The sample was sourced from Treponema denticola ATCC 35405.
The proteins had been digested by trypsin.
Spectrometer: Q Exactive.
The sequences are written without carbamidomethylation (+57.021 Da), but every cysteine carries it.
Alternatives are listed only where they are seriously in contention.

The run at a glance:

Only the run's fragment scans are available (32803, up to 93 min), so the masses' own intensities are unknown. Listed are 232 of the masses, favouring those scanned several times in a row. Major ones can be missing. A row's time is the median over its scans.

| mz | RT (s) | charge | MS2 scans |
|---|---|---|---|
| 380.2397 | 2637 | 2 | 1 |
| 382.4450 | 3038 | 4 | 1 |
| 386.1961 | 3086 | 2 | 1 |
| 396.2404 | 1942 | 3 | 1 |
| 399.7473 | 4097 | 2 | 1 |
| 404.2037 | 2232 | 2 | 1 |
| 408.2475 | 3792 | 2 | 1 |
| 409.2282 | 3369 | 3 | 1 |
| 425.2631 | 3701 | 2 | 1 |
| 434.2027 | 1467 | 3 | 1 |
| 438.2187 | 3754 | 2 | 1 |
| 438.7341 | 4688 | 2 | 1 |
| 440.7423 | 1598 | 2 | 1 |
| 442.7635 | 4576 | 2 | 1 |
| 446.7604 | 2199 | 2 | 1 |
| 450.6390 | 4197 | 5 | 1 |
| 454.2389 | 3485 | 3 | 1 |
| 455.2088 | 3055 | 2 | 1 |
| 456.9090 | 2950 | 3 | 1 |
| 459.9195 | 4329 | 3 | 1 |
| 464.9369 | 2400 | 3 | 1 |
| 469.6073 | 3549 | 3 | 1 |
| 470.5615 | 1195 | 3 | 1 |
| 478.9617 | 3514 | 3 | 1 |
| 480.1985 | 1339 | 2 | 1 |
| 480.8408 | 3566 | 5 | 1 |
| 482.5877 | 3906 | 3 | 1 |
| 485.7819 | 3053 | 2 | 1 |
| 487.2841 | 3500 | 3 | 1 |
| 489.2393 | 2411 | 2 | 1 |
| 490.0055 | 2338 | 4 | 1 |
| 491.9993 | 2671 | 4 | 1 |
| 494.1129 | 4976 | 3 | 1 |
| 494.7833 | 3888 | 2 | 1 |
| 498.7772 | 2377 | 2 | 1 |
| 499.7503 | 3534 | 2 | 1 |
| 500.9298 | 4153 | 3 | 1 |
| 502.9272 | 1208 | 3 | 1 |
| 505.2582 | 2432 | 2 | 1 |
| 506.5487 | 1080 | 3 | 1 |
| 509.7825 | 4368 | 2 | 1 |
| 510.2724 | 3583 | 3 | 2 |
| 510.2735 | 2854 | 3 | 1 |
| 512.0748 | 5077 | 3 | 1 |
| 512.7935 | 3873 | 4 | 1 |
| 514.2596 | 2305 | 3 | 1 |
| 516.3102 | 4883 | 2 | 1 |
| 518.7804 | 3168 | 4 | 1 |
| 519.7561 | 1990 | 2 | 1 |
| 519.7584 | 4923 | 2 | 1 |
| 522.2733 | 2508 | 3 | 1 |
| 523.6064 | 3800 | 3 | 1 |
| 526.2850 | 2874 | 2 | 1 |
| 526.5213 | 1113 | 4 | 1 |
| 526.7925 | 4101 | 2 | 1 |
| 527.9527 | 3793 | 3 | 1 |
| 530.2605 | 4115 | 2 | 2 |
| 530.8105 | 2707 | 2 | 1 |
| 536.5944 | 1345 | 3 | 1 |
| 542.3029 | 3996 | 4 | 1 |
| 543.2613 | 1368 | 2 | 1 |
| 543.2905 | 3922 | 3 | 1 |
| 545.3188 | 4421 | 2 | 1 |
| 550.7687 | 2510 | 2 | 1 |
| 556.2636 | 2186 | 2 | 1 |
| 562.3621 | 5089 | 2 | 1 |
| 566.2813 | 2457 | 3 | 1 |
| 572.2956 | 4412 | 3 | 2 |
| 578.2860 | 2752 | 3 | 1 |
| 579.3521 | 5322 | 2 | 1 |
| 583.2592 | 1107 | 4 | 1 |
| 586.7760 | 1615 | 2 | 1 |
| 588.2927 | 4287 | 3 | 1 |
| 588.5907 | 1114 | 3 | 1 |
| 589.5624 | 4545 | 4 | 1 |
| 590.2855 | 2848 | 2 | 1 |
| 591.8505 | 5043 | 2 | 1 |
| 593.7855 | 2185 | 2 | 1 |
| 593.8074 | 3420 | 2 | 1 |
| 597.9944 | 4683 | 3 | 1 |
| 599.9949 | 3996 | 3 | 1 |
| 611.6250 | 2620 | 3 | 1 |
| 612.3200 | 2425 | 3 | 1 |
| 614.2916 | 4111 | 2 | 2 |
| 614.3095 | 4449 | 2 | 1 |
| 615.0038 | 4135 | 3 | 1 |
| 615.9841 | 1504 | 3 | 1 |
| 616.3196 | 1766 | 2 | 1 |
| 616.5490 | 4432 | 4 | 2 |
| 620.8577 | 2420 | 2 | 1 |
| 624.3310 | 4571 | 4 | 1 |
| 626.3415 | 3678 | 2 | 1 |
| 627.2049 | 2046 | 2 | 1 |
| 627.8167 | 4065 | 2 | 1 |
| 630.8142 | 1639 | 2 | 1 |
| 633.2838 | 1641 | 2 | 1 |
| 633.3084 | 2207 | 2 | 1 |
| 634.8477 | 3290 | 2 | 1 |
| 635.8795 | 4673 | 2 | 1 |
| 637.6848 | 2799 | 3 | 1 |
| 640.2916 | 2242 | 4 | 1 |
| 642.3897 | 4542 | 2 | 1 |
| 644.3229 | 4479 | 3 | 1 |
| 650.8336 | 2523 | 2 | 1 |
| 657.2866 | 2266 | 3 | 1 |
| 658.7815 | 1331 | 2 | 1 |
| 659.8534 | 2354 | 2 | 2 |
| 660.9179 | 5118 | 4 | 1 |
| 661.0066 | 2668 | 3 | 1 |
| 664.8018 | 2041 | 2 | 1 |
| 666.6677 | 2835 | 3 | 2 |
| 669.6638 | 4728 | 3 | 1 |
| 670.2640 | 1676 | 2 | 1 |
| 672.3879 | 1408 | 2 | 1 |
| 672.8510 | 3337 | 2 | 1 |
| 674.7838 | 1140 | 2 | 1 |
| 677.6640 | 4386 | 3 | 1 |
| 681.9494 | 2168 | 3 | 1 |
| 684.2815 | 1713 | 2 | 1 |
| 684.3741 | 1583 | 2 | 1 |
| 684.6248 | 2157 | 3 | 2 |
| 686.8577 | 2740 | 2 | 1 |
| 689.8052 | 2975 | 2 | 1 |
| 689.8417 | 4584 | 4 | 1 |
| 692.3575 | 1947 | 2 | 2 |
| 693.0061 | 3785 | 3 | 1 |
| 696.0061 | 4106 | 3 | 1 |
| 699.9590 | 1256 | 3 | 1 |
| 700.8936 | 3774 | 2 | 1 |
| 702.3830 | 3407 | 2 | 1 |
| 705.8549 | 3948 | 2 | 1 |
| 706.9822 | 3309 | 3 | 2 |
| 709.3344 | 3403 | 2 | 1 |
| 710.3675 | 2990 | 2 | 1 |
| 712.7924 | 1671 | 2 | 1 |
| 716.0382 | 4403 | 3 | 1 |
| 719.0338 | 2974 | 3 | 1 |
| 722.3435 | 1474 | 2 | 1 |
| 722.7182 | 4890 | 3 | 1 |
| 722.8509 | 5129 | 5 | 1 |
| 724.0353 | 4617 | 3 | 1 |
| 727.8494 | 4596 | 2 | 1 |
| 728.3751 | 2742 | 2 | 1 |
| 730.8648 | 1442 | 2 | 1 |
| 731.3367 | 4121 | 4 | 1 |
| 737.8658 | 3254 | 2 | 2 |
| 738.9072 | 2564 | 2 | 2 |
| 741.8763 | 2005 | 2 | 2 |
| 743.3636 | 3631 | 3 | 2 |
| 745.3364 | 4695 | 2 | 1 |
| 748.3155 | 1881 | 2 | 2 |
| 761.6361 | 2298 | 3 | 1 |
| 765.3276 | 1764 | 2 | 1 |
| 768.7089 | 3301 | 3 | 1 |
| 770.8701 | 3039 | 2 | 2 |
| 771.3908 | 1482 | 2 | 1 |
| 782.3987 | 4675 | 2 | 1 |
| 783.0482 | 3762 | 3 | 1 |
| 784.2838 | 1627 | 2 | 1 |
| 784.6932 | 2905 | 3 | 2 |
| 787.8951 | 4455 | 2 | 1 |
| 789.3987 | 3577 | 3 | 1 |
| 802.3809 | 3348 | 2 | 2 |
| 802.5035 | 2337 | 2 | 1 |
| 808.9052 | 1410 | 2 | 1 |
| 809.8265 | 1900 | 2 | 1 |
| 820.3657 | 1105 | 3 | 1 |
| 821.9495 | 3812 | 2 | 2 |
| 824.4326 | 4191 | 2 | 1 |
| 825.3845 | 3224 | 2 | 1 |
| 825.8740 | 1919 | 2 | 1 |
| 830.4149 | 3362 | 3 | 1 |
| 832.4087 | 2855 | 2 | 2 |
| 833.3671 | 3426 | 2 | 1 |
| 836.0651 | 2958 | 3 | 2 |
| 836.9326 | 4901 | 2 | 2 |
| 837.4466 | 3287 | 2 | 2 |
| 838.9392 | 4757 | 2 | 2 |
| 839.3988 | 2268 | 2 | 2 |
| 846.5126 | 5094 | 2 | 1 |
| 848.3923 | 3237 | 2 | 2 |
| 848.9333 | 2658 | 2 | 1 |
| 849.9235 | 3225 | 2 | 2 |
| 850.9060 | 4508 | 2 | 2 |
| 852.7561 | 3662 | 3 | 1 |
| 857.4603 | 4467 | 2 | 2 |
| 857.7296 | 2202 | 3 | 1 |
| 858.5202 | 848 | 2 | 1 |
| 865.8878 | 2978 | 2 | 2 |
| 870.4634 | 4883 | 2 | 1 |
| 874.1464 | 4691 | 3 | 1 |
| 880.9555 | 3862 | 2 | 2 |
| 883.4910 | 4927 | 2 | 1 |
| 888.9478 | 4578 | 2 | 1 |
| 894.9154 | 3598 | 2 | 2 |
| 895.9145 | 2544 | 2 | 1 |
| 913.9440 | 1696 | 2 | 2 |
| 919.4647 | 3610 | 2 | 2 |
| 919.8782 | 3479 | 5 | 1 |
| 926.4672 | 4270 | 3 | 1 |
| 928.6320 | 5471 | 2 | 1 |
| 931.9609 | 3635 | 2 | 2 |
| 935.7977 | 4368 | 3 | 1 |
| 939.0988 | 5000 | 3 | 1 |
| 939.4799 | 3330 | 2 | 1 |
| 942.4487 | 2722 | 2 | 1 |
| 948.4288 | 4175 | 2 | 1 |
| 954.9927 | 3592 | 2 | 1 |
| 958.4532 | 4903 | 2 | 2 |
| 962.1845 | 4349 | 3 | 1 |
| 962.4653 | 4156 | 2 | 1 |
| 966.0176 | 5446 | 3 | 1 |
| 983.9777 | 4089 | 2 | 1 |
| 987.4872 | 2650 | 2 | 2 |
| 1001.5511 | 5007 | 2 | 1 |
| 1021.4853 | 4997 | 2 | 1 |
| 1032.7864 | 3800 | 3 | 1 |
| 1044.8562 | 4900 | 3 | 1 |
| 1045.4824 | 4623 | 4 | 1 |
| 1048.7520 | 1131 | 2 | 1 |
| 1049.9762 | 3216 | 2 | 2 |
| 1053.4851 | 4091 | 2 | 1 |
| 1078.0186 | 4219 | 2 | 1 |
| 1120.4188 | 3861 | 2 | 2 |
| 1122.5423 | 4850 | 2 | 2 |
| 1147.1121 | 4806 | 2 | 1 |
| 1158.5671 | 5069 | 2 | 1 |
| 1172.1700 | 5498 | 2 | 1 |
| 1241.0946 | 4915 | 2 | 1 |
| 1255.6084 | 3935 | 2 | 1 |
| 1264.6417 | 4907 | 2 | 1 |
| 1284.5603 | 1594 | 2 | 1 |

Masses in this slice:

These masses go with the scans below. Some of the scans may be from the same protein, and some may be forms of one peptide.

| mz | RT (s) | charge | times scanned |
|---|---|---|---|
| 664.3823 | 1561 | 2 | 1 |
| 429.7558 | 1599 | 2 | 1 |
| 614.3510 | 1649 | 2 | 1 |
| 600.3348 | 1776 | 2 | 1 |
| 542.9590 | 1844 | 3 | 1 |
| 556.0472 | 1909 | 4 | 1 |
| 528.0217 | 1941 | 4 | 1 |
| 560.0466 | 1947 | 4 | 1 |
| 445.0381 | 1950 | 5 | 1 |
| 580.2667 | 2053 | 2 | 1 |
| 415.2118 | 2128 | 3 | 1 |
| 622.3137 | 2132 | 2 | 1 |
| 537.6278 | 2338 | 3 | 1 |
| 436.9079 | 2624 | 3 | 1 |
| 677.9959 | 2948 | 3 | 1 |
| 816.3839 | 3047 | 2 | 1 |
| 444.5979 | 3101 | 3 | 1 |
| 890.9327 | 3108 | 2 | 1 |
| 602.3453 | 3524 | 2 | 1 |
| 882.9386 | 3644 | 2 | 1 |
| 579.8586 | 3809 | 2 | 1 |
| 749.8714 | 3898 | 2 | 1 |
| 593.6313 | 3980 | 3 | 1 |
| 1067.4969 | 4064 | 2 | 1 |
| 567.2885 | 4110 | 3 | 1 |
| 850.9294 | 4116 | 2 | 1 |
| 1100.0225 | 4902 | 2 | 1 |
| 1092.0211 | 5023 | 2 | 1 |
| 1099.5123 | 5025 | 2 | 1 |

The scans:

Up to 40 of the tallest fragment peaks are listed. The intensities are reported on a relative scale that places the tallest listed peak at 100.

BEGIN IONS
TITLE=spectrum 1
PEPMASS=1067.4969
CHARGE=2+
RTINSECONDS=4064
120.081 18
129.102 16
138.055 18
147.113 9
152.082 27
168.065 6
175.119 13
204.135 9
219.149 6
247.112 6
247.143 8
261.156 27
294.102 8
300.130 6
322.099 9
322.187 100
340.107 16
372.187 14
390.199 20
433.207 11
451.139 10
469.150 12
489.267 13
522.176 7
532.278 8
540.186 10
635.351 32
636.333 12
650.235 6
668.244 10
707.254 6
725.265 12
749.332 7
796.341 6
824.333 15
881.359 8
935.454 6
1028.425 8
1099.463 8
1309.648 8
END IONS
Peak assignments:
y1 +K	147.113
y2 +G	204.135
y3 +G	261.156
y4 +E	390.199
y5 +V	489.267
y6 +F	636.333
y9 +NNA	935.454
y13	1309.648
y1-H2O	129.102
y4-H2O	372.187
internal NNA	300.130
internal FVEG	433.207
imm(F)	120.081
Matches:
#1 (carb)-HCEAQGVGFAVNNAFVEGGK, 35%
#2 anything else, 65%
Source protein: Formate--tetrahydrofolate ligase (fhs, Q73RR6), if the peptide is right

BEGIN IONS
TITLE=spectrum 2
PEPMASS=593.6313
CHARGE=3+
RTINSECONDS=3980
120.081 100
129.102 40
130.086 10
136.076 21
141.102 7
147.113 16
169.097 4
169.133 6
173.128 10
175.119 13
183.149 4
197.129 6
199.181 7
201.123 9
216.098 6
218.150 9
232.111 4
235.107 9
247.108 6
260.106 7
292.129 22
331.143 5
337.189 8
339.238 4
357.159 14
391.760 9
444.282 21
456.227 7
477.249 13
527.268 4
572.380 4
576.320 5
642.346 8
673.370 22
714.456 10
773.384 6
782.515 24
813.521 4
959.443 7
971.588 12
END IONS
Peak assignments:
y1 +K	147.113
y2 +A	218.150
y4 +CV	477.249
y5 +V	576.320
y6 +P	673.370
y6²⁺	337.189
b6	642.346
b7 +M	773.384
b9 +AD	959.443
y1-H2O	129.102
y1-NH3	130.086
y2-NH3	201.123
internal PV-CO	169.133
internal PV	197.129
internal VC-CO	232.111
internal VC	260.106
internal CVA	331.143
internal PVC	357.159
internal PVCV	456.227
internal PVCVA	527.268
imm(F)	120.081
Matches:
#1 KIEE(me)AGMADFPVCVAK, 45%
#2 KIE(me)EAGMADFPVCVAK, 45%
#3 anything else, 10%
The site of the modification is ambiguous.
Source protein: Formate--tetrahydrofolate ligase (fhs, Q73RR6)

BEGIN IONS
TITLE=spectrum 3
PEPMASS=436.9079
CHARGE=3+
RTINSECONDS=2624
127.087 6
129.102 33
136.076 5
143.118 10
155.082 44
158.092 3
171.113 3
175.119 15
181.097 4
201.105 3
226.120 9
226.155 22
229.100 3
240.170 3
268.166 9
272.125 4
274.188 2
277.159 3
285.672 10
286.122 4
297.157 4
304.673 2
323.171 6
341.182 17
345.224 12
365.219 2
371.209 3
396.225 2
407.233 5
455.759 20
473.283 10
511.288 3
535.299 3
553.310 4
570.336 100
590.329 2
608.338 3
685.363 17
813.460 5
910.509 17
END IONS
Peak assignments:
y1 +R	175.119
y2 +V	274.188
y3 +A	345.224
y4 +Q	473.283
y5 +P	570.336
y5²⁺	285.672
y6 +D	685.363
y7 +K	813.460
y7²⁺	407.233
y8 +P	910.509
y8²⁺	455.759
b2 +MP	229.100
b3 +G	286.122
y1-NH3	158.092
y5-NH3	553.310
y5-NH3²⁺	277.159
a2	201.105
internal PG-CO	127.087
internal GL-CO	143.118
internal PG	155.082
internal GL	171.113
internal PQ	226.120
internal PK	226.155
internal PGL	268.166
internal PQA	297.157
internal PKD	341.182
internal PGLP	365.219
internal PQAV	396.225
internal PGLPKD	608.338
Matches:
#1 MPGLPKDPQAVR, 99%
Source protein: Formate--tetrahydrofolate ligase (fhs, Q73RR6)

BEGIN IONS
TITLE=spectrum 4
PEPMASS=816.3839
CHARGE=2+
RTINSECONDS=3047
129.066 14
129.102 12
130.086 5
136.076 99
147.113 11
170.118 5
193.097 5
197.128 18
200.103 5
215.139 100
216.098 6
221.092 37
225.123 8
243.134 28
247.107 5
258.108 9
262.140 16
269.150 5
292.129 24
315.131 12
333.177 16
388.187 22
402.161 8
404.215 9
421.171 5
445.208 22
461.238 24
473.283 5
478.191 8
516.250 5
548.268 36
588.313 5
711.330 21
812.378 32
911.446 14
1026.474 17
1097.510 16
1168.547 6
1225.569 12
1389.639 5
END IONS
Peak assignments:
y1 +K	147.113
y2 +D	262.140
y3 +A	333.177
y4 +A	404.215
y5 +G	461.238
y6 +S	548.268
y7 +Y	711.330
y8 +T	812.378
y9 +V	911.446
y10 +D	1026.474
y11 +A	1097.510
y12 +A	1168.547
y13 +G	1225.569
b2 +EI	243.134
y1-H2O	129.102
y1-NH3	130.086
b2-H2O	225.123
b3-H2O	388.187
b4-H2O	445.208
b5-H2O	516.250
a2	215.139
internal GA	129.066
internal YG-CO	193.097
internal GAA	200.103
internal SGA	216.098
internal YG	221.092
internal AAD	258.108
internal YGA	292.129
internal GAAD	315.131
imm(Y)	136.076
Matches:
#1 EIYGAADVTYSGAADK at M+1, 99%
Source protein: Formate--tetrahydrofolate ligase (fhs, Q73RR6)

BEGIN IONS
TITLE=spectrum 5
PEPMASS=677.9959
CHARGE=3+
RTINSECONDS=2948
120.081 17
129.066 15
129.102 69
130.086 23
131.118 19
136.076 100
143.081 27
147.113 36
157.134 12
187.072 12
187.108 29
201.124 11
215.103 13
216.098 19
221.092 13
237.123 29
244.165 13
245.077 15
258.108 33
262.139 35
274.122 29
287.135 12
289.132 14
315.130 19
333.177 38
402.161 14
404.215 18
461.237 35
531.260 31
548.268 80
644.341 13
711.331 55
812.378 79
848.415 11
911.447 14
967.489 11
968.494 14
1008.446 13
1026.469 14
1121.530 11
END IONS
Peak assignments:
y1 +K	147.113
y2 +D	262.139
y3 +A	333.177
y4 +A	404.215
y5 +G	461.237
y6 +S	548.268
y7 +Y	711.331
y8 +T	812.378
y9 +V	911.447
y10 +D	1026.469
b2 +IC	274.122
b4 +KE	531.260
b5 +I	644.341
b10	1121.530
y1-H2O	129.102
y1-NH3	130.086
internal GA	129.066
internal AA	143.081
internal AD	187.072
internal DV-CO	187.108
internal VT	201.124
internal DV	215.103
internal SGA	216.098
internal YG	221.092
internal AAD	258.108
internal SGAA	287.135
internal CK	289.132
internal GAAD	315.130
imm(Y)	136.076
Matches:
#1 ICKEIYGAADVTYSGAADK, 99%
Source protein: Formate--tetrahydrofolate ligase (fhs, Q73RR6)

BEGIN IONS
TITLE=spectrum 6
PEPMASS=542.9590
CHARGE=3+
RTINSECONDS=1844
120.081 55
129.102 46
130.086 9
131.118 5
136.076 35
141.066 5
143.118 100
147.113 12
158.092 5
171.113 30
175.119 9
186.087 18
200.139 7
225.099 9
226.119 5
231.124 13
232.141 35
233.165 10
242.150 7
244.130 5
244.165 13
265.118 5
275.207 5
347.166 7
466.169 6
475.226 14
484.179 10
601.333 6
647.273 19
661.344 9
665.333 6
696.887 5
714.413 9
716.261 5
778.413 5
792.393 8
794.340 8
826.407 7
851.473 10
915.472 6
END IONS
Peak assignments:
y1 +K	147.113
y2 +K	275.207
y5 +ENM(ox)	665.333
y6 +I	778.413
y7 +H	915.472
b2 +GL	171.113
b3 +A	242.150
y1-H2O	129.102
y1-NH3	130.086
y5-CH4SO	601.333
y6-CH4SO	714.413
y7-CH4SO	851.473
a2	143.118
Matches:
#1 GLANLDKHIENM(ox)KK, 99%
Source protein: Formate--tetrahydrofolate ligase (fhs, Q73RR6)

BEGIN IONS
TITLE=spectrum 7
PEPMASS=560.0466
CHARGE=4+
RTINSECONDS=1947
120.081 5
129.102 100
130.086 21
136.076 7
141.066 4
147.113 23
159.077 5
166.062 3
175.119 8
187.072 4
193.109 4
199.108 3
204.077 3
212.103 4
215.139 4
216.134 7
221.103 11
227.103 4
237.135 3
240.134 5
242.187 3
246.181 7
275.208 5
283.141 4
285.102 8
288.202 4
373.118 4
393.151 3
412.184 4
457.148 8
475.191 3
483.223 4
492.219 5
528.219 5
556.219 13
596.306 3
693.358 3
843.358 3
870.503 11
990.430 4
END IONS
Peak assignments:
y1 +K	147.113
y2 +K	275.208
y8	870.503
b2 +M(ox)H	285.102
b4 +GD	457.148
b5 +V	556.219
y1-H2O	129.102
y1-NH3	130.086
b2-CH4SO	221.103
b4-CH4SO	393.151
b5-CH4SO	492.219
internal PNA	283.141
internal PNAE	412.184
internal PNAEA	483.223
internal PNAEAL	596.306
Matches:
#1 M(ox)HGDVPEKEISKPNAEALKK, 90%
Source protein: Formate--tetrahydrofolate ligase (fhs, Q73RR6)

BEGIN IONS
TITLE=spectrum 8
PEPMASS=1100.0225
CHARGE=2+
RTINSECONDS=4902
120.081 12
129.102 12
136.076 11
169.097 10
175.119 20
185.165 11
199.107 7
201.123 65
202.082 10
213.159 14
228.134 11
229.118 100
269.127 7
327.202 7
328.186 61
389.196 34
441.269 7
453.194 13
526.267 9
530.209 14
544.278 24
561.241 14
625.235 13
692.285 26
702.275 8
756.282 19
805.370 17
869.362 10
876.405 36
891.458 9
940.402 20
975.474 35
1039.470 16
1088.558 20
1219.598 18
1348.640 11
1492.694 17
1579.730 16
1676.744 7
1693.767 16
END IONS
Peak assignments:
y1 +R	175.119
y3 +MM(ox)	453.194
y5 +GD	625.235
y6 +M	756.282
y7 +I	869.362
y8 +A	940.402
y9 +V	1039.470
b2 +DI	229.118
b3 +V	328.186
b4 +L	441.269
y3-CH4SO	389.196
y5-CH4SO	561.241
y6-CH4SO	692.285
y7-CH4SO	805.370
y8-CH4SO	876.405
y9-CH4SO	975.474
y10-CH4SO	1088.558
y11-CH4SO	1219.598
y12-CH4SO	1348.640
y14-CH4SO	1492.694
y15-CH4SO	1579.730
y16-CH4SO	1693.767
a2	201.123
internal IV-CO	185.165
internal NS	202.082
internal IV	213.159
internal LN	228.134
internal VLN	327.202
Matches:
#1 DIVLNSGSEMIVAIMGDMM(ox)R at M+1, 50%
#2 DIVLNSGSEMIVAIMGDM(ox)MR at M+1, 50%
The site of the modification is ambiguous.
Source protein: Formate--tetrahydrofolate ligase (fhs, Q73RR6)

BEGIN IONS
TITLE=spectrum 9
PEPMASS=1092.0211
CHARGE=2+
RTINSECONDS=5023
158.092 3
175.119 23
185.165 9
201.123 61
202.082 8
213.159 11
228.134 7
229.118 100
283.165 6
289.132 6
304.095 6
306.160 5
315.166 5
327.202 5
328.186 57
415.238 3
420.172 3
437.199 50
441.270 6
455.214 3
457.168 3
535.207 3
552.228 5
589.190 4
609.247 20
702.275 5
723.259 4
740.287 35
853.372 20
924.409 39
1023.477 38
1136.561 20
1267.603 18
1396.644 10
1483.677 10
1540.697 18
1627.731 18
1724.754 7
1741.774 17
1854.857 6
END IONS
Peak assignments:
y1 +R	175.119
y2 +M	306.160
y3 +M	437.199
y4 +D	552.228
y5 +G	609.247
y6 +M	740.287
y7 +I	853.372
y8 +A	924.409
y9 +V	1023.477
y10 +I	1136.561
y11 +M	1267.603
y12 +E	1396.644
y13 +S	1483.677
y14 +G	1540.697
y15 +S	1627.731
y16 +N	1741.774
y17 +L	1854.857
b2 +DI	229.118
b3 +V	328.186
b4 +L	441.270
y1-NH3	158.092
y2-NH3	289.132
y3-NH3	420.172
y6-NH3	723.259
y16-NH3	1724.754
a2	201.123
internal IV-CO	185.165
internal NS	202.082
internal IV	213.159
internal LN	228.134
internal MGD	304.095
internal LNS	315.166
internal VLN	327.202
internal MIVA	415.238
Matches:
#1 DIVLNSGSEMIVAIMGDMMR at M+1, 99%
Source protein: Formate--tetrahydrofolate ligase (fhs, Q73RR6)

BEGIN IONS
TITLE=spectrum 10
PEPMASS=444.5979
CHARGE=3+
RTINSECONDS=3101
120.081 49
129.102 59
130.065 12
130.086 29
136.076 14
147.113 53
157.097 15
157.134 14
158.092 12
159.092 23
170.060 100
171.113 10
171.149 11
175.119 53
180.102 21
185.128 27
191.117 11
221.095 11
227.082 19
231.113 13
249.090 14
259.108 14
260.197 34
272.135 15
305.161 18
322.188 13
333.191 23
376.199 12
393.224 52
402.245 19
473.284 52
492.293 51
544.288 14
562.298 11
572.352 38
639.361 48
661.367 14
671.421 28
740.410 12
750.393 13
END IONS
Peak assignments:
y1 +R	175.119
y3 +LN	402.245
y4 +A	473.284
y5 +V	572.352
y6 +V	671.421
b3 +KFG	333.191
b5 +QT	562.298
b6 +V	661.367
y1-NH3	158.092
y2-NH3	272.135
b5-H2O	544.288
imm(F)	120.081
Matches:
#1 KFGQTVVVALNR, 99%
Source protein: Formate--tetrahydrofolate ligase (fhs, Q73RR6)

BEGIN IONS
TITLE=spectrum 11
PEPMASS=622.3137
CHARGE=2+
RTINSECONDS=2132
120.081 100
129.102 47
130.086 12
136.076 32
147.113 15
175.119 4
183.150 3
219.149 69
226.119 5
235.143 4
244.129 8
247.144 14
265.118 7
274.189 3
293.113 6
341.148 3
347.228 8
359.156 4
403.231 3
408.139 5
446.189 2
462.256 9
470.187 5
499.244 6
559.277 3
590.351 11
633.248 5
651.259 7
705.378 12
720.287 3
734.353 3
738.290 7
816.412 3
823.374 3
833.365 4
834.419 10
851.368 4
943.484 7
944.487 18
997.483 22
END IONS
Peak assignments:
y1 +K	147.113
y3 +SI	347.228
y4 +D	462.256
y5 +K	590.351
y6 +D	705.378
y7 +E	834.419
y8 +Y	997.483
y8²⁺	499.244
b2 +FV	247.144
y1-H2O	129.102
y1-NH3	130.086
y7-H2O	816.412
a2	219.149
internal DK	244.129
internal YE-CO	265.118
internal YE	293.113
internal DKD	359.156
internal YED	408.139
internal DKDS	446.189
imm(F)	120.081
imm(Y)	136.076
Matches:
#1 FVYEDKDSIK, 99%
Source protein: Formate--tetrahydrofolate ligase (fhs, Q73RR6)

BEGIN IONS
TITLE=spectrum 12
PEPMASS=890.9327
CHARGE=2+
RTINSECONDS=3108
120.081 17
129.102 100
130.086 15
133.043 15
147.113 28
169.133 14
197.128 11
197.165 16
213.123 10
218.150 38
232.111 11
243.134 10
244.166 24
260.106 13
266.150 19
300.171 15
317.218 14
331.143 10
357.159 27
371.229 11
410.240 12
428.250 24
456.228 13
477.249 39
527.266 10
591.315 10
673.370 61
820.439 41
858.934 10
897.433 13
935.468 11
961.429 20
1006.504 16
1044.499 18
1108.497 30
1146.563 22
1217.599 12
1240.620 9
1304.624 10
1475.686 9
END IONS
Peak assignments:
y1 +K	147.113
y2 +A	218.150
y3 +V	317.218
y4 +C	477.249
y6 +PV	673.370
y7 +F	820.439
y8 +D	935.468
y9 +A	1006.504
b3 +KIE	371.229
b9	961.429
b10 +F	1108.497
b12 +PV	1304.624
y1-H2O	129.102
y1-NH3	130.086
y11-CH4SO	1146.563
y12-CH4SO	1217.599
y14-CH4SO	1475.686
b9-CH4SO	897.433
b10-CH4SO	1044.499
b12-CH4SO	1240.620
p-CH4SO²⁺	858.934
internal PV-CO	169.133
internal PV	197.128
internal VC-CO	232.111
internal IE	243.134
internal VC	260.106
internal CVA	331.143
internal PVC	357.159
internal PVCV	456.228
internal PVCVA	527.266
imm(F)	120.081
imm(C(cam))	133.043
Matches:
#1 KIEEAGM(ox)ADFPVCVAK, 99%
Source protein: Formate--tetrahydrofolate ligase (fhs, Q73RR6)

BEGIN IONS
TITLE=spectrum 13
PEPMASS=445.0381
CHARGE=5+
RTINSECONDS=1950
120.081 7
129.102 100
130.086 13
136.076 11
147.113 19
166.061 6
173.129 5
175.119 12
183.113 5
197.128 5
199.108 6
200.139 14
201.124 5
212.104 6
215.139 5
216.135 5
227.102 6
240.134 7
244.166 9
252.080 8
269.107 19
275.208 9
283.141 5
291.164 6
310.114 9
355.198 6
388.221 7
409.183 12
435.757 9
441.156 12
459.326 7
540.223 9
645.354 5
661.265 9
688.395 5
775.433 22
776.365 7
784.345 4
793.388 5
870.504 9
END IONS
Against scan 7, this peptide measures about 16.00 Da lighter. The peaks in common include that scan's y1, y2 and y8. Moved by the same mass: scan 7's b2 to 269.107, b4 to 441.156, b5 to 540.223.
Peak assignments:
y1 +K	147.113
y2 +K	275.208
y4 +AL	459.326
y8	870.504
y8²⁺	435.757
b2 +MH	269.107
b4 +GD	441.156
b5 +V	540.223
y1-H2O	129.102
y1-NH3	130.086
internal PNA	283.141
internal HGD	310.114
internal PEK	355.198
internal HGDV	409.183
Matches:
#1 MHGDVPEKEISKPNAEALKK, 90%
Source protein: Formate--tetrahydrofolate ligase (fhs, Q73RR6)

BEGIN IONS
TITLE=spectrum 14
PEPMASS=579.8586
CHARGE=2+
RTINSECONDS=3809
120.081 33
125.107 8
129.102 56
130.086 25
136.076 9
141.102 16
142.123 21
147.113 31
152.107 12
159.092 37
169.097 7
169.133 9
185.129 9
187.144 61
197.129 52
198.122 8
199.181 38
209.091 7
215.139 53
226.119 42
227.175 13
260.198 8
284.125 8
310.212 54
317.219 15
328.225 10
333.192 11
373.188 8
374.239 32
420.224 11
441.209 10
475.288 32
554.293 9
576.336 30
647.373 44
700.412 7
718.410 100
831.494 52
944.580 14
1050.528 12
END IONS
Peak assignments:
y1 +K	147.113
y2 +L	260.198
y3 +G	317.219
y4 +G	374.239
y5 +T	475.288
y6 +T	576.336
y7 +A	647.373
y8 +A	718.410
y9 +I	831.494
y10 +I	944.580
b2 +LT	215.139
b3 +I	328.225
y1-H2O	129.102
y1-NH3	130.086
b2-H2O	197.129
b3-H2O	310.212
a2	187.144
internal IA	185.129
internal II-CO	199.181
internal II	227.175
Matches:
#1 LTIIAATTGGLK, 99%
Source protein: Formate--tetrahydrofolate ligase (fhs, Q73RR6)

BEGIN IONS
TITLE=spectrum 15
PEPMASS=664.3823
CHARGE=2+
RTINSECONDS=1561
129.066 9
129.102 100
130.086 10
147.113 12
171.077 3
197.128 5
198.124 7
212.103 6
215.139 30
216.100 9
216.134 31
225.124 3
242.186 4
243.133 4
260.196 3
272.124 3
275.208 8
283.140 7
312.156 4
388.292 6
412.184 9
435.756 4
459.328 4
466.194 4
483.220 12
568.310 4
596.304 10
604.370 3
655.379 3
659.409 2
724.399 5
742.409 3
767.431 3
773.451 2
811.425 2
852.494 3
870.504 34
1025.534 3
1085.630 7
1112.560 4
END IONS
Relative to scan 13, the neutral mass is about 893.40 Da lighter. Shared peaks include that scan's y1, y2, y4, y8 and y8²⁺.
Peak assignments:
y1 +K	147.113
y2 +K	275.208
y3 +L	388.292
y4 +A	459.328
y6 +AE	659.409
y7 +N	773.451
y8 +P	870.504
y8²⁺	435.756
y10 +SK	1085.630
b2 +EI	243.133
y1-H2O	129.102
y1-NH3	130.086
y8-H2O	852.494
b2-H2O	225.124
b3-H2O	312.156
a2	215.139
p-H2O²⁺	655.379
internal AEA	272.124
internal PNA	283.140
internal PNAE	412.184
internal PNAEA	483.220
internal PNAEAL	596.304
Matches:
#1 EISKPNAEALKK, 99%
Source protein: Formate--tetrahydrofolate ligase (fhs, Q73RR6)

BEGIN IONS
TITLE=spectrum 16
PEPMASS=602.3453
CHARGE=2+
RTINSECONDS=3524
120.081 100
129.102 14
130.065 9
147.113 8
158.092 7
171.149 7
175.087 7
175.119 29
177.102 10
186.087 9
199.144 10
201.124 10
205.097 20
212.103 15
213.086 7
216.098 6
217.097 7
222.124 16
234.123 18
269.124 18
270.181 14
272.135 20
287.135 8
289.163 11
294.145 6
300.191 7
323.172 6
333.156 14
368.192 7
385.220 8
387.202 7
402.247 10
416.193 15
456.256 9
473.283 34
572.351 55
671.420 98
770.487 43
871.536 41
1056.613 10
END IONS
Against scan 10, this peptide measures about 128.10 Da lighter. The peaks in common include that scan's y1, y3, y4, y5 and y6. Moved by the same mass: scan 10's b3 to 205.097 (b2 here).
Peak assignments:
y1 +R	175.119
y2 +N	289.163
y3 +L	402.247
y4 +A	473.283
y5 +V	572.351
y6 +V	671.420
y7 +V	770.487
y8 +T	871.536
y10 +GQ	1056.613
b2 +FG	205.097
b3 +Q	333.156
y1-NH3	158.092
y2-NH3	272.135
y3-NH3	385.220
y4-NH3	456.256
b4-H2O	416.193
a2	177.102
internal VV-CO	171.149
internal GQ	186.087
internal VV	199.144
internal TV	201.124
internal GQT-H2O	269.124
internal VVA	270.181
internal GQT	287.135
internal TVV	300.191
imm(F)	120.081
Matches:
#1 FGQTVVVALNR, 99%
Source protein: Formate--tetrahydrofolate ligase (fhs, Q73RR6)

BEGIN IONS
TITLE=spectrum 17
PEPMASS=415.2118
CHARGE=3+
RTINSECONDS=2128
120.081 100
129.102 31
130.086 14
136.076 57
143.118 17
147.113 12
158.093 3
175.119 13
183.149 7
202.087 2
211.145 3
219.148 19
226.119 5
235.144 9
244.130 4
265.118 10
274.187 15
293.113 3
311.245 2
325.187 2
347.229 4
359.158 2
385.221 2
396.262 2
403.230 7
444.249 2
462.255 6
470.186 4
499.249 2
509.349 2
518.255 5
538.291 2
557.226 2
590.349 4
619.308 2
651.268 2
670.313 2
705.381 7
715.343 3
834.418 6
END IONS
The same neutral mass as scan 11, in a different charge state and at about the same time. The peaks in common include scan 11's y1, y3, y4, y5, y6, y7 and y8²⁺.
Peak assignments:
y1 +K	147.113
y3 +SI	347.229
y4 +D	462.255
y5 +K	590.349
y6 +D	705.381
y7 +E	834.418
y8²⁺ +Y	499.249
y1-H2O	129.102
y1-NH3	130.086
y4-H2O	444.249
a2	219.148
internal DK	244.130
internal YE-CO	265.118
internal YE	293.113
internal DKD	359.158
imm(F)	120.081
imm(Y)	136.076
Matches:
#1 FVYEDKDSIK, 99%
Source protein: Formate--tetrahydrofolate ligase (fhs, Q73RR6)
Likely also present: GLKPINTDEVR/3 at m/z 414.57, with y1 175.119, y2 274.187, b4 396.262, y3 403.230, b5 509.349, y4 518.255, y5 619.308

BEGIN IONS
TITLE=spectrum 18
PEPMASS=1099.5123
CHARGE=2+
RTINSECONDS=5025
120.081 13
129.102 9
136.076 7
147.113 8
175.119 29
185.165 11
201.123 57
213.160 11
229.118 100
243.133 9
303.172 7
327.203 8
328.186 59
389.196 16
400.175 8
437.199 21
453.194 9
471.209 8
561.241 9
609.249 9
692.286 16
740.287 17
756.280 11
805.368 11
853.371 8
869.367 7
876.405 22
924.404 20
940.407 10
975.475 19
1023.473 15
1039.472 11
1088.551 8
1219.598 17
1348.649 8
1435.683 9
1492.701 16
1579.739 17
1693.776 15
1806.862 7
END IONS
Peak assignments:
y1 +R	175.119
y3 +MM	437.199
y5 +GD	609.249
y6 +M	740.287
y7 +I	853.371
y8 +A	924.404
y9 +V	1023.473
b2 +DI	229.118
b3 +V	328.186
y11-CH4SO	1219.598
y12-CH4SO	1348.649
y14-CH4SO	1492.701
y16-CH4SO	1693.776
y17-CH4SO	1806.862
a2	201.123
internal IV-CO	185.165
internal IV	213.160
internal VLN	327.203
Matches:
#1 DIVLNSGSEM(ox)IVAIMGDMMR, 85%
#2 anything else, 15%
Source protein: Formate--tetrahydrofolate ligase (fhs, Q73RR6)

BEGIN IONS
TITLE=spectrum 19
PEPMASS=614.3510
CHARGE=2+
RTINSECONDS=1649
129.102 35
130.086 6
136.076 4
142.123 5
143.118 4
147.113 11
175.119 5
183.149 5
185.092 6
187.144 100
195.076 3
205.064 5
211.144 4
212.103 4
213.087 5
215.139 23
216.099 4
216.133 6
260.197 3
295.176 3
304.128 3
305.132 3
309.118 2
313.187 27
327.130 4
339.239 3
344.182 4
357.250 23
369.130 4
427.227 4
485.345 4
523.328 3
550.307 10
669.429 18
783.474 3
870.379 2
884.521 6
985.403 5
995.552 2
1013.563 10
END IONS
Peak assignments:
y1 +K	147.113
y2 +L	260.197
y3 +P	357.250
y4 +K	485.345
y6 +PS	669.429
y7 +N	783.474
y8 +T	884.521
y9 +E	1013.563
b2 +TI	215.139
b3 +E	344.182
y1-H2O	129.102
y1-NH3	130.086
y3-H2O	339.239
y9-H2O	995.552
a2	187.144
internal PL-CO	183.149
internal PS	185.092
internal PL	211.144
internal NP	212.103
internal TN	216.099
internal SK	216.133
internal PSK-H2O	295.176
internal PSK	313.187
internal NPSK	427.227
internal PSKPL	523.328
Matches:
#1 TIETNPSKPLK, 99%
Source protein: Formate--tetrahydrofolate ligase (fhs, Q73RR6)

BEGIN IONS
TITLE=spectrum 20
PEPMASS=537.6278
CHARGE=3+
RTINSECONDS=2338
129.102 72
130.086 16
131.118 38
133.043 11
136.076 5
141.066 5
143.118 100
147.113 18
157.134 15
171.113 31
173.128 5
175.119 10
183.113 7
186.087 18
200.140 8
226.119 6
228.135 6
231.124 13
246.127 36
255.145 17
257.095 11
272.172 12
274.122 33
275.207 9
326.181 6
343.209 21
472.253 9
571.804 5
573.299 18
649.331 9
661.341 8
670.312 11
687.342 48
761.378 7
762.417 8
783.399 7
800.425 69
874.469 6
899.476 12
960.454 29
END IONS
Against scan 6, the neutral mass is about 15.99 Da lighter. The peaks in common include that scan's b2, y1 and y2. Shifted by that mass: that scan's y5 to 649.331, y6 to 762.417, y7 to 899.476.
Peak assignments:
y1 +K	147.113
y2 +K	275.207
y5 +ENM	649.331
y6 +I	762.417
y7 +H	899.476
y9²⁺ +DK	571.804
b2 +GL	171.113
y1-H2O	129.102
y1-NH3	130.086
a2	143.118
Matches:
#1 GLANLDKHIENMKK, 99%
Source protein: Formate--tetrahydrofolate ligase (fhs, Q73RR6)

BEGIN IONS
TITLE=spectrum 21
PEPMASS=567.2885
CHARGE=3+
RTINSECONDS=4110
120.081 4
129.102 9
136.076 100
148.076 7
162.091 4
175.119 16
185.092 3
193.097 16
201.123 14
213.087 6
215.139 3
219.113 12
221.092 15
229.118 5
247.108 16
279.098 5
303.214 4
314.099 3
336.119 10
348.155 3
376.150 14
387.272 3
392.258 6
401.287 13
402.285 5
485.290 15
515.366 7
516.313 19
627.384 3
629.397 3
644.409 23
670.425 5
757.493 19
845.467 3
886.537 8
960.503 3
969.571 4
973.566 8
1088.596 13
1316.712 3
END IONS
Peak assignments:
y2 +RK	303.214
y3 +V	402.285
y4 +L	515.366
y5 +E	644.409
y6 +L	757.493
y7 +E	886.537
y8 +S	973.566
y9 +D	1088.596
y11 +DI	1316.712
b2 +YG	221.092
y1-H2O	129.102
y5-NH3	627.384
a2	193.097
internal DI-CO	201.123
internal DI	229.118
internal YD	279.098
internal GYD	336.119
imm(Y)	136.076
Matches:
#1 YGYDIDSELELVRK, 99%
Source protein: Formate--tetrahydrofolate ligase (fhs, Q73RR6)

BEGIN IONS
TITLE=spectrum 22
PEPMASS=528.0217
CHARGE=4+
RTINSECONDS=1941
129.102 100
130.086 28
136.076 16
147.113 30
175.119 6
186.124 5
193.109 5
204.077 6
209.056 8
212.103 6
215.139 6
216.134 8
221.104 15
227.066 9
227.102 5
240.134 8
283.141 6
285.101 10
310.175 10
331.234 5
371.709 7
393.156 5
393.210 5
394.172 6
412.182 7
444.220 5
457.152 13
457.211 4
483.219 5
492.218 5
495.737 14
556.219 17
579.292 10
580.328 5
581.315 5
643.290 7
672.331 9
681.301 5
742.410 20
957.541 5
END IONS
Relative to scan 7, this peptide measures about 128.10 Da lighter. Shared peaks include scan 7's b2, b4, b5 and y1. Moved by the same mass: that scan's y8 to 742.410 (y7 here).
Peak assignments:
y1 +K	147.113
y3 +AL	331.234
y7	742.410
y7²⁺	371.709
y9 +SK	957.541
b2 +M(ox)H	285.101
b4 +GD	457.152
b5 +V	556.219
y1-H2O	129.102
y1-NH3	130.086
b2-CH4SO	221.104
b5-CH4SO	492.218
internal PNA	283.141
internal PNAE	412.182
internal PNAEA	483.219
Matches:
#1 M(ox)HGDVPEKEISKPNAEALK, 90%
Source protein: Formate--tetrahydrofolate ligase (fhs, Q73RR6)

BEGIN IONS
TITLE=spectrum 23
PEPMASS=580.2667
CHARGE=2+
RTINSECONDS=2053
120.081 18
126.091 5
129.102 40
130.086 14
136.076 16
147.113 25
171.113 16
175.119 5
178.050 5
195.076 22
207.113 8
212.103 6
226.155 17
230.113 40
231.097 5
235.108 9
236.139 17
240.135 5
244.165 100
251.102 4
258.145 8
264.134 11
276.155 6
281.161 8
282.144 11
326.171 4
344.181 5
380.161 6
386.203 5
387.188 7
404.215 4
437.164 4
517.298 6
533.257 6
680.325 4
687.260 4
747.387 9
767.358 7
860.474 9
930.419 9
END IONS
Peak assignments:
y1 +K	147.113
y2 +P	244.165
y5 +SSD	533.257
y6 +F	680.325
y7 +S	767.358
y8 +Y	930.419
b2 +TQ	230.113
y1-H2O	129.102
y1-NH3	130.086
y2-H2O	226.155
b2-H2O	212.103
internal SF-CO	207.113
internal SF	235.108
internal YS	251.102
internal FSSD	437.164
imm(F)	120.081
imm(Y)	136.076
Matches:
#1 TQYSFSSDPK, 99%
Source protein: Formate--tetrahydrofolate ligase (fhs, Q73RR6)

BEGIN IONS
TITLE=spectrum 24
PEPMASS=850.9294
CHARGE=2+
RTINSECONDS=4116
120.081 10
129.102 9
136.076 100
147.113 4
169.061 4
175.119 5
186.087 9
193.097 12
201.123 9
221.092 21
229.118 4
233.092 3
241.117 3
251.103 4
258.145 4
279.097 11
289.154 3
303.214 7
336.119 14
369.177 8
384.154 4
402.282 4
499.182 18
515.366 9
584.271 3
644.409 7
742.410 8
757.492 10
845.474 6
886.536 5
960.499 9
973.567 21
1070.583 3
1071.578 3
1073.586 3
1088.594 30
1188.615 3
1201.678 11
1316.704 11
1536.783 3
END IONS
Peak assignments:
y1 +K	147.113
y2 +R	303.214
y3 +V	402.282
y4 +L	515.366
y5 +E	644.409
y6 +L	757.492
y7 +E	886.536
y8 +S	973.567
y9 +D	1088.594
y10 +I	1201.678
y11 +D	1316.704
y13 +GY	1536.783
b2 +YG	221.092
b3 +Y	384.154
b4 +D	499.182
y1-H2O	129.102
y9-H2O	1070.583
a2	193.097
internal DI-CO	201.123
internal DI	229.118
internal YD-CO	251.103
internal YD	279.097
internal GYD	336.119
imm(Y)	136.076
y9-H2O iso1	1071.578
Matches:
#1 YGYDIDSELELVRK at M+1, 99%
Source protein: Formate--tetrahydrofolate ligase (fhs, Q73RR6)

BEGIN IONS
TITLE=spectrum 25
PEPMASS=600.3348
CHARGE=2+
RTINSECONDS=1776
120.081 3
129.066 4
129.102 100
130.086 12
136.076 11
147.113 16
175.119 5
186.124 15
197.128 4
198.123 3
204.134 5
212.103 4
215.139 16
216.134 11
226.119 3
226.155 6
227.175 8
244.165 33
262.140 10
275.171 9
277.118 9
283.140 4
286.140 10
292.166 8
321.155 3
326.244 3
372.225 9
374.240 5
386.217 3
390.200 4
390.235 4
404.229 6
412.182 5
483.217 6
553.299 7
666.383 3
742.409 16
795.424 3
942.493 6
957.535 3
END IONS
Peak assignments:
y1 +K	147.113
y2 +D	262.140
y3 +K	390.235
y4 +Y	553.299
y5 +I	666.383
y6 +E	795.424
y7 +F	942.493
b2 +AG	129.066
b4 +KF	404.229
y1-H2O	129.102
y1-NH3	130.086
y3-H2O	372.225
b4-H2O	386.217
internal FEI	390.200
imm(F)	120.081
imm(Y)	136.076
Matches:
#1 AGKFEIYKDK at M+1, 90%
Source protein: UPF0339 protein TDE_0826 (TDE_0826, Q73PH3)

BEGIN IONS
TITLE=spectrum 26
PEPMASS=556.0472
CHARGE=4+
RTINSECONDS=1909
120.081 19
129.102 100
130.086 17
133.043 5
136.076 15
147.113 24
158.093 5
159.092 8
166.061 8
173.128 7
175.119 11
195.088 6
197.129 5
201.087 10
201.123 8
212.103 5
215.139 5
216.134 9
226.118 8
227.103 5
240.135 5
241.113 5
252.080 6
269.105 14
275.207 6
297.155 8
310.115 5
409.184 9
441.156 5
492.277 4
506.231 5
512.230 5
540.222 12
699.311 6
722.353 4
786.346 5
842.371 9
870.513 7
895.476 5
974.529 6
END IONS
The same neutral mass as scan 13, at another charge. Recurring here: scan 13's b2, b4, b5, y1, y2 and y8.
Peak assignments:
y1 +K	147.113
y2 +K	275.207
y8	870.513
b2 +MH	269.105
b4 +GD	441.156
b5 +V	540.222
b9²⁺	512.230
y1-H2O	129.102
y1-NH3	130.086
a2	241.113
internal HGD	310.115
internal HGDV	409.184
Matches:
#1 MHGDVPEKEISKPNAEALKK, 90%
Source protein: Formate--tetrahydrofolate ligase (fhs, Q73RR6)

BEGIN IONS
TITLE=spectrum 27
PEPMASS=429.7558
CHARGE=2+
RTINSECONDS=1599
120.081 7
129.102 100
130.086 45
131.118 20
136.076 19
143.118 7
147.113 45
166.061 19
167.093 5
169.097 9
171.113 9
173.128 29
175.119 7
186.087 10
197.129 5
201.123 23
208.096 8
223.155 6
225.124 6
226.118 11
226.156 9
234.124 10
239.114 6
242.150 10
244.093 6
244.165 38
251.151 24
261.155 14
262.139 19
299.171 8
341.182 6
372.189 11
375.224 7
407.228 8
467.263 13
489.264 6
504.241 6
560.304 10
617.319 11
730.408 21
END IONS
Peak assignments:
y1 +K	147.113
y2 +D	262.139
y3 +L	375.224
y4 +N	489.264
y5 +A	560.304
y7 +GL	730.408
y1-H2O	129.102
y1-NH3	130.086
b2-NH3	169.097
b5-NH3	467.263
internal GLA	242.150
internal LAN	299.171
Matches:
#1 KGLANLDK, 99%
Source protein: Formate--tetrahydrofolate ligase (fhs, Q73RR6)

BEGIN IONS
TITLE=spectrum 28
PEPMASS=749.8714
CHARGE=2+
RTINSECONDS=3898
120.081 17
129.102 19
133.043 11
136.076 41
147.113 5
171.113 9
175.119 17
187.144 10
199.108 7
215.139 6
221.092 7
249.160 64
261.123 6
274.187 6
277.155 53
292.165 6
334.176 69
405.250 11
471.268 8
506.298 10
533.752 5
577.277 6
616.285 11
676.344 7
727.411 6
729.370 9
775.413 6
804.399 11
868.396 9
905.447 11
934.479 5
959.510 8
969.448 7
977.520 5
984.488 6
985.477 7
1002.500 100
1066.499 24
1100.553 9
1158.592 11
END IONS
Peak assignments:
y1 +R	175.119
y2 +V	274.187
y7	868.396
y8 +T	969.448
y9 +P	1066.499
y9²⁺	533.752
b2 +LY	277.155
b3 +G	334.176
y4-CH4SO	471.268
y7-CH4SO	804.399
y8-CH4SO	905.447
y9-CH4SO	1002.500
y11-CH4SO	1158.592
a2	249.160
internal PT-CO	171.113
internal PT	199.108
internal YG	221.092
imm(F)	120.081
imm(Y)	136.076
Matches:
#1 LYGVPTGFEM(ox)NVR, 99%
Source protein: Formate--tetrahydrofolate ligase (fhs, Q73RR6)

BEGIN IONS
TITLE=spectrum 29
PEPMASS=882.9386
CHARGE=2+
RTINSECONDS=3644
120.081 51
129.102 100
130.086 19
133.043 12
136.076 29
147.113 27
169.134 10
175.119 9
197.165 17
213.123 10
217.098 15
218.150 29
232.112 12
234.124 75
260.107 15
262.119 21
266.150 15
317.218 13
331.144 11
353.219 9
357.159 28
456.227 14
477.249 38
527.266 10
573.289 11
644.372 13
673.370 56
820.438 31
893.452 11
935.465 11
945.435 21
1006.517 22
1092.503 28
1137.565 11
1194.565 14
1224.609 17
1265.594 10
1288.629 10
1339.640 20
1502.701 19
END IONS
Against scan 12, the neutral mass is about 15.99 Da lighter. Shared peaks include scan 12's y1, y2, y3, y4, y6, y7 and y8. Shifted by that mass: scan 12's b9 to 945.435, b10 to 1092.503, b12 to 1288.629.
Peak assignments:
y1 +K	147.113
y2 +A	218.150
y3 +V	317.218
y4 +C	477.249
y6 +PV	673.370
y7 +F	820.438
y8 +D	935.465
y11 +GMA	1194.565
y12 +A	1265.594
b9	945.435
b10 +F	1092.503
b12 +PV	1288.629
y1-H2O	129.102
y1-NH3	130.086
b3-H2O	353.219
internal VC-CO	232.112
internal VC	260.107
internal CVA	331.144
internal PVC	357.159
internal PVCV	456.227
internal PVCVA	527.266
imm(F)	120.081
imm(C(cam))	133.043
Matches:
#1 KIEEAGMADFPVCVAK, 99%
Source protein: Formate--tetrahydrofolate ligase (fhs, Q73RR6)

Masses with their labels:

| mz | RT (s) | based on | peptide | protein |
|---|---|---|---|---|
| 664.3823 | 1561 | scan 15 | EISKPNAEALKK | fhs |
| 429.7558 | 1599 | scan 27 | KGLANLDK | fhs |
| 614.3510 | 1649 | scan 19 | TIETNPSKPLK | fhs |
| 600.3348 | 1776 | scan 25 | AGKFEIYKDK at M+1 | TDE_0826 |
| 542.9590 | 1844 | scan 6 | GLANLDKHIENM(ox)KK | fhs |
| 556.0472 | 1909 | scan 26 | MHGDVPEKEISKPNAEALKK | fhs |
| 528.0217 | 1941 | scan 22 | M(ox)HGDVPEKEISKPNAEALK | fhs |
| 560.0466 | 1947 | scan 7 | M(ox)HGDVPEKEISKPNAEALKK | fhs |
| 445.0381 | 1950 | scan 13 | MHGDVPEKEISKPNAEALKK | fhs |
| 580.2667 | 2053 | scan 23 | TQYSFSSDPK | fhs |
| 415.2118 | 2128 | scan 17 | FVYEDKDSIK | fhs |
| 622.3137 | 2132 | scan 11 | FVYEDKDSIK | fhs |
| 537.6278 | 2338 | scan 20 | GLANLDKHIENMKK | fhs |
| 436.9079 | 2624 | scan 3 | MPGLPKDPQAVR | fhs |
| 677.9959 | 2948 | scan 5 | ICKEIYGAADVTYSGAADK | fhs |
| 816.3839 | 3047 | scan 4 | EIYGAADVTYSGAADK at M+1 | fhs |
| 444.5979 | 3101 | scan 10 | KFGQTVVVALNR | fhs |
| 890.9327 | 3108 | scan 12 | KIEEAGM(ox)ADFPVCVAK | fhs |
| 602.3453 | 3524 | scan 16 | FGQTVVVALNR | fhs |
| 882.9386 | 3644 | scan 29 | KIEEAGMADFPVCVAK | fhs |
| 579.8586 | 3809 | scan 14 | LTIIAATTGGLK | fhs |
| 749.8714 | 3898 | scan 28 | LYGVPTGFEM(ox)NVR | fhs |
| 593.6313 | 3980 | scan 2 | KIEE(me)AGMADFPVCVAK (site uncertain) | fhs |
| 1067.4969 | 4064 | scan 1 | (carb)-HCEAQGVGFAVNNAFVEGGK (only a guess) | fhs, if the peptide is right |
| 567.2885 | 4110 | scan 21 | YGYDIDSELELVRK | fhs |
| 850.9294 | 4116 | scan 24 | YGYDIDSELELVRK at M+1 | fhs |
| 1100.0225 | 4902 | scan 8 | DIVLNSGSEMIVAIMGDMM(ox)R at M+1 (site uncertain) | fhs |
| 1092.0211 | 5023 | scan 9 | DIVLNSGSEMIVAIMGDMMR at M+1 | fhs |
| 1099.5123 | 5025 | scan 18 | DIVLNSGSEM(ox)IVAIMGDMMR | fhs |

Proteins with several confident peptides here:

- Scans 2, 3, 4, 5, 6, 7, 8, 9, 10, 11, 12, 13, 14, 15, 16, 17, 18, 19, 20, 21, 22, 23, 24, 26, 27, 28 and 29: 18 peptides of Formate--tetrahydrofolate ligase (fhs, Q73RR6). These scans cover residues 322-392, 424-444, 450-468 and 472-542 of its 554 residues. Scan 1 may belong here too.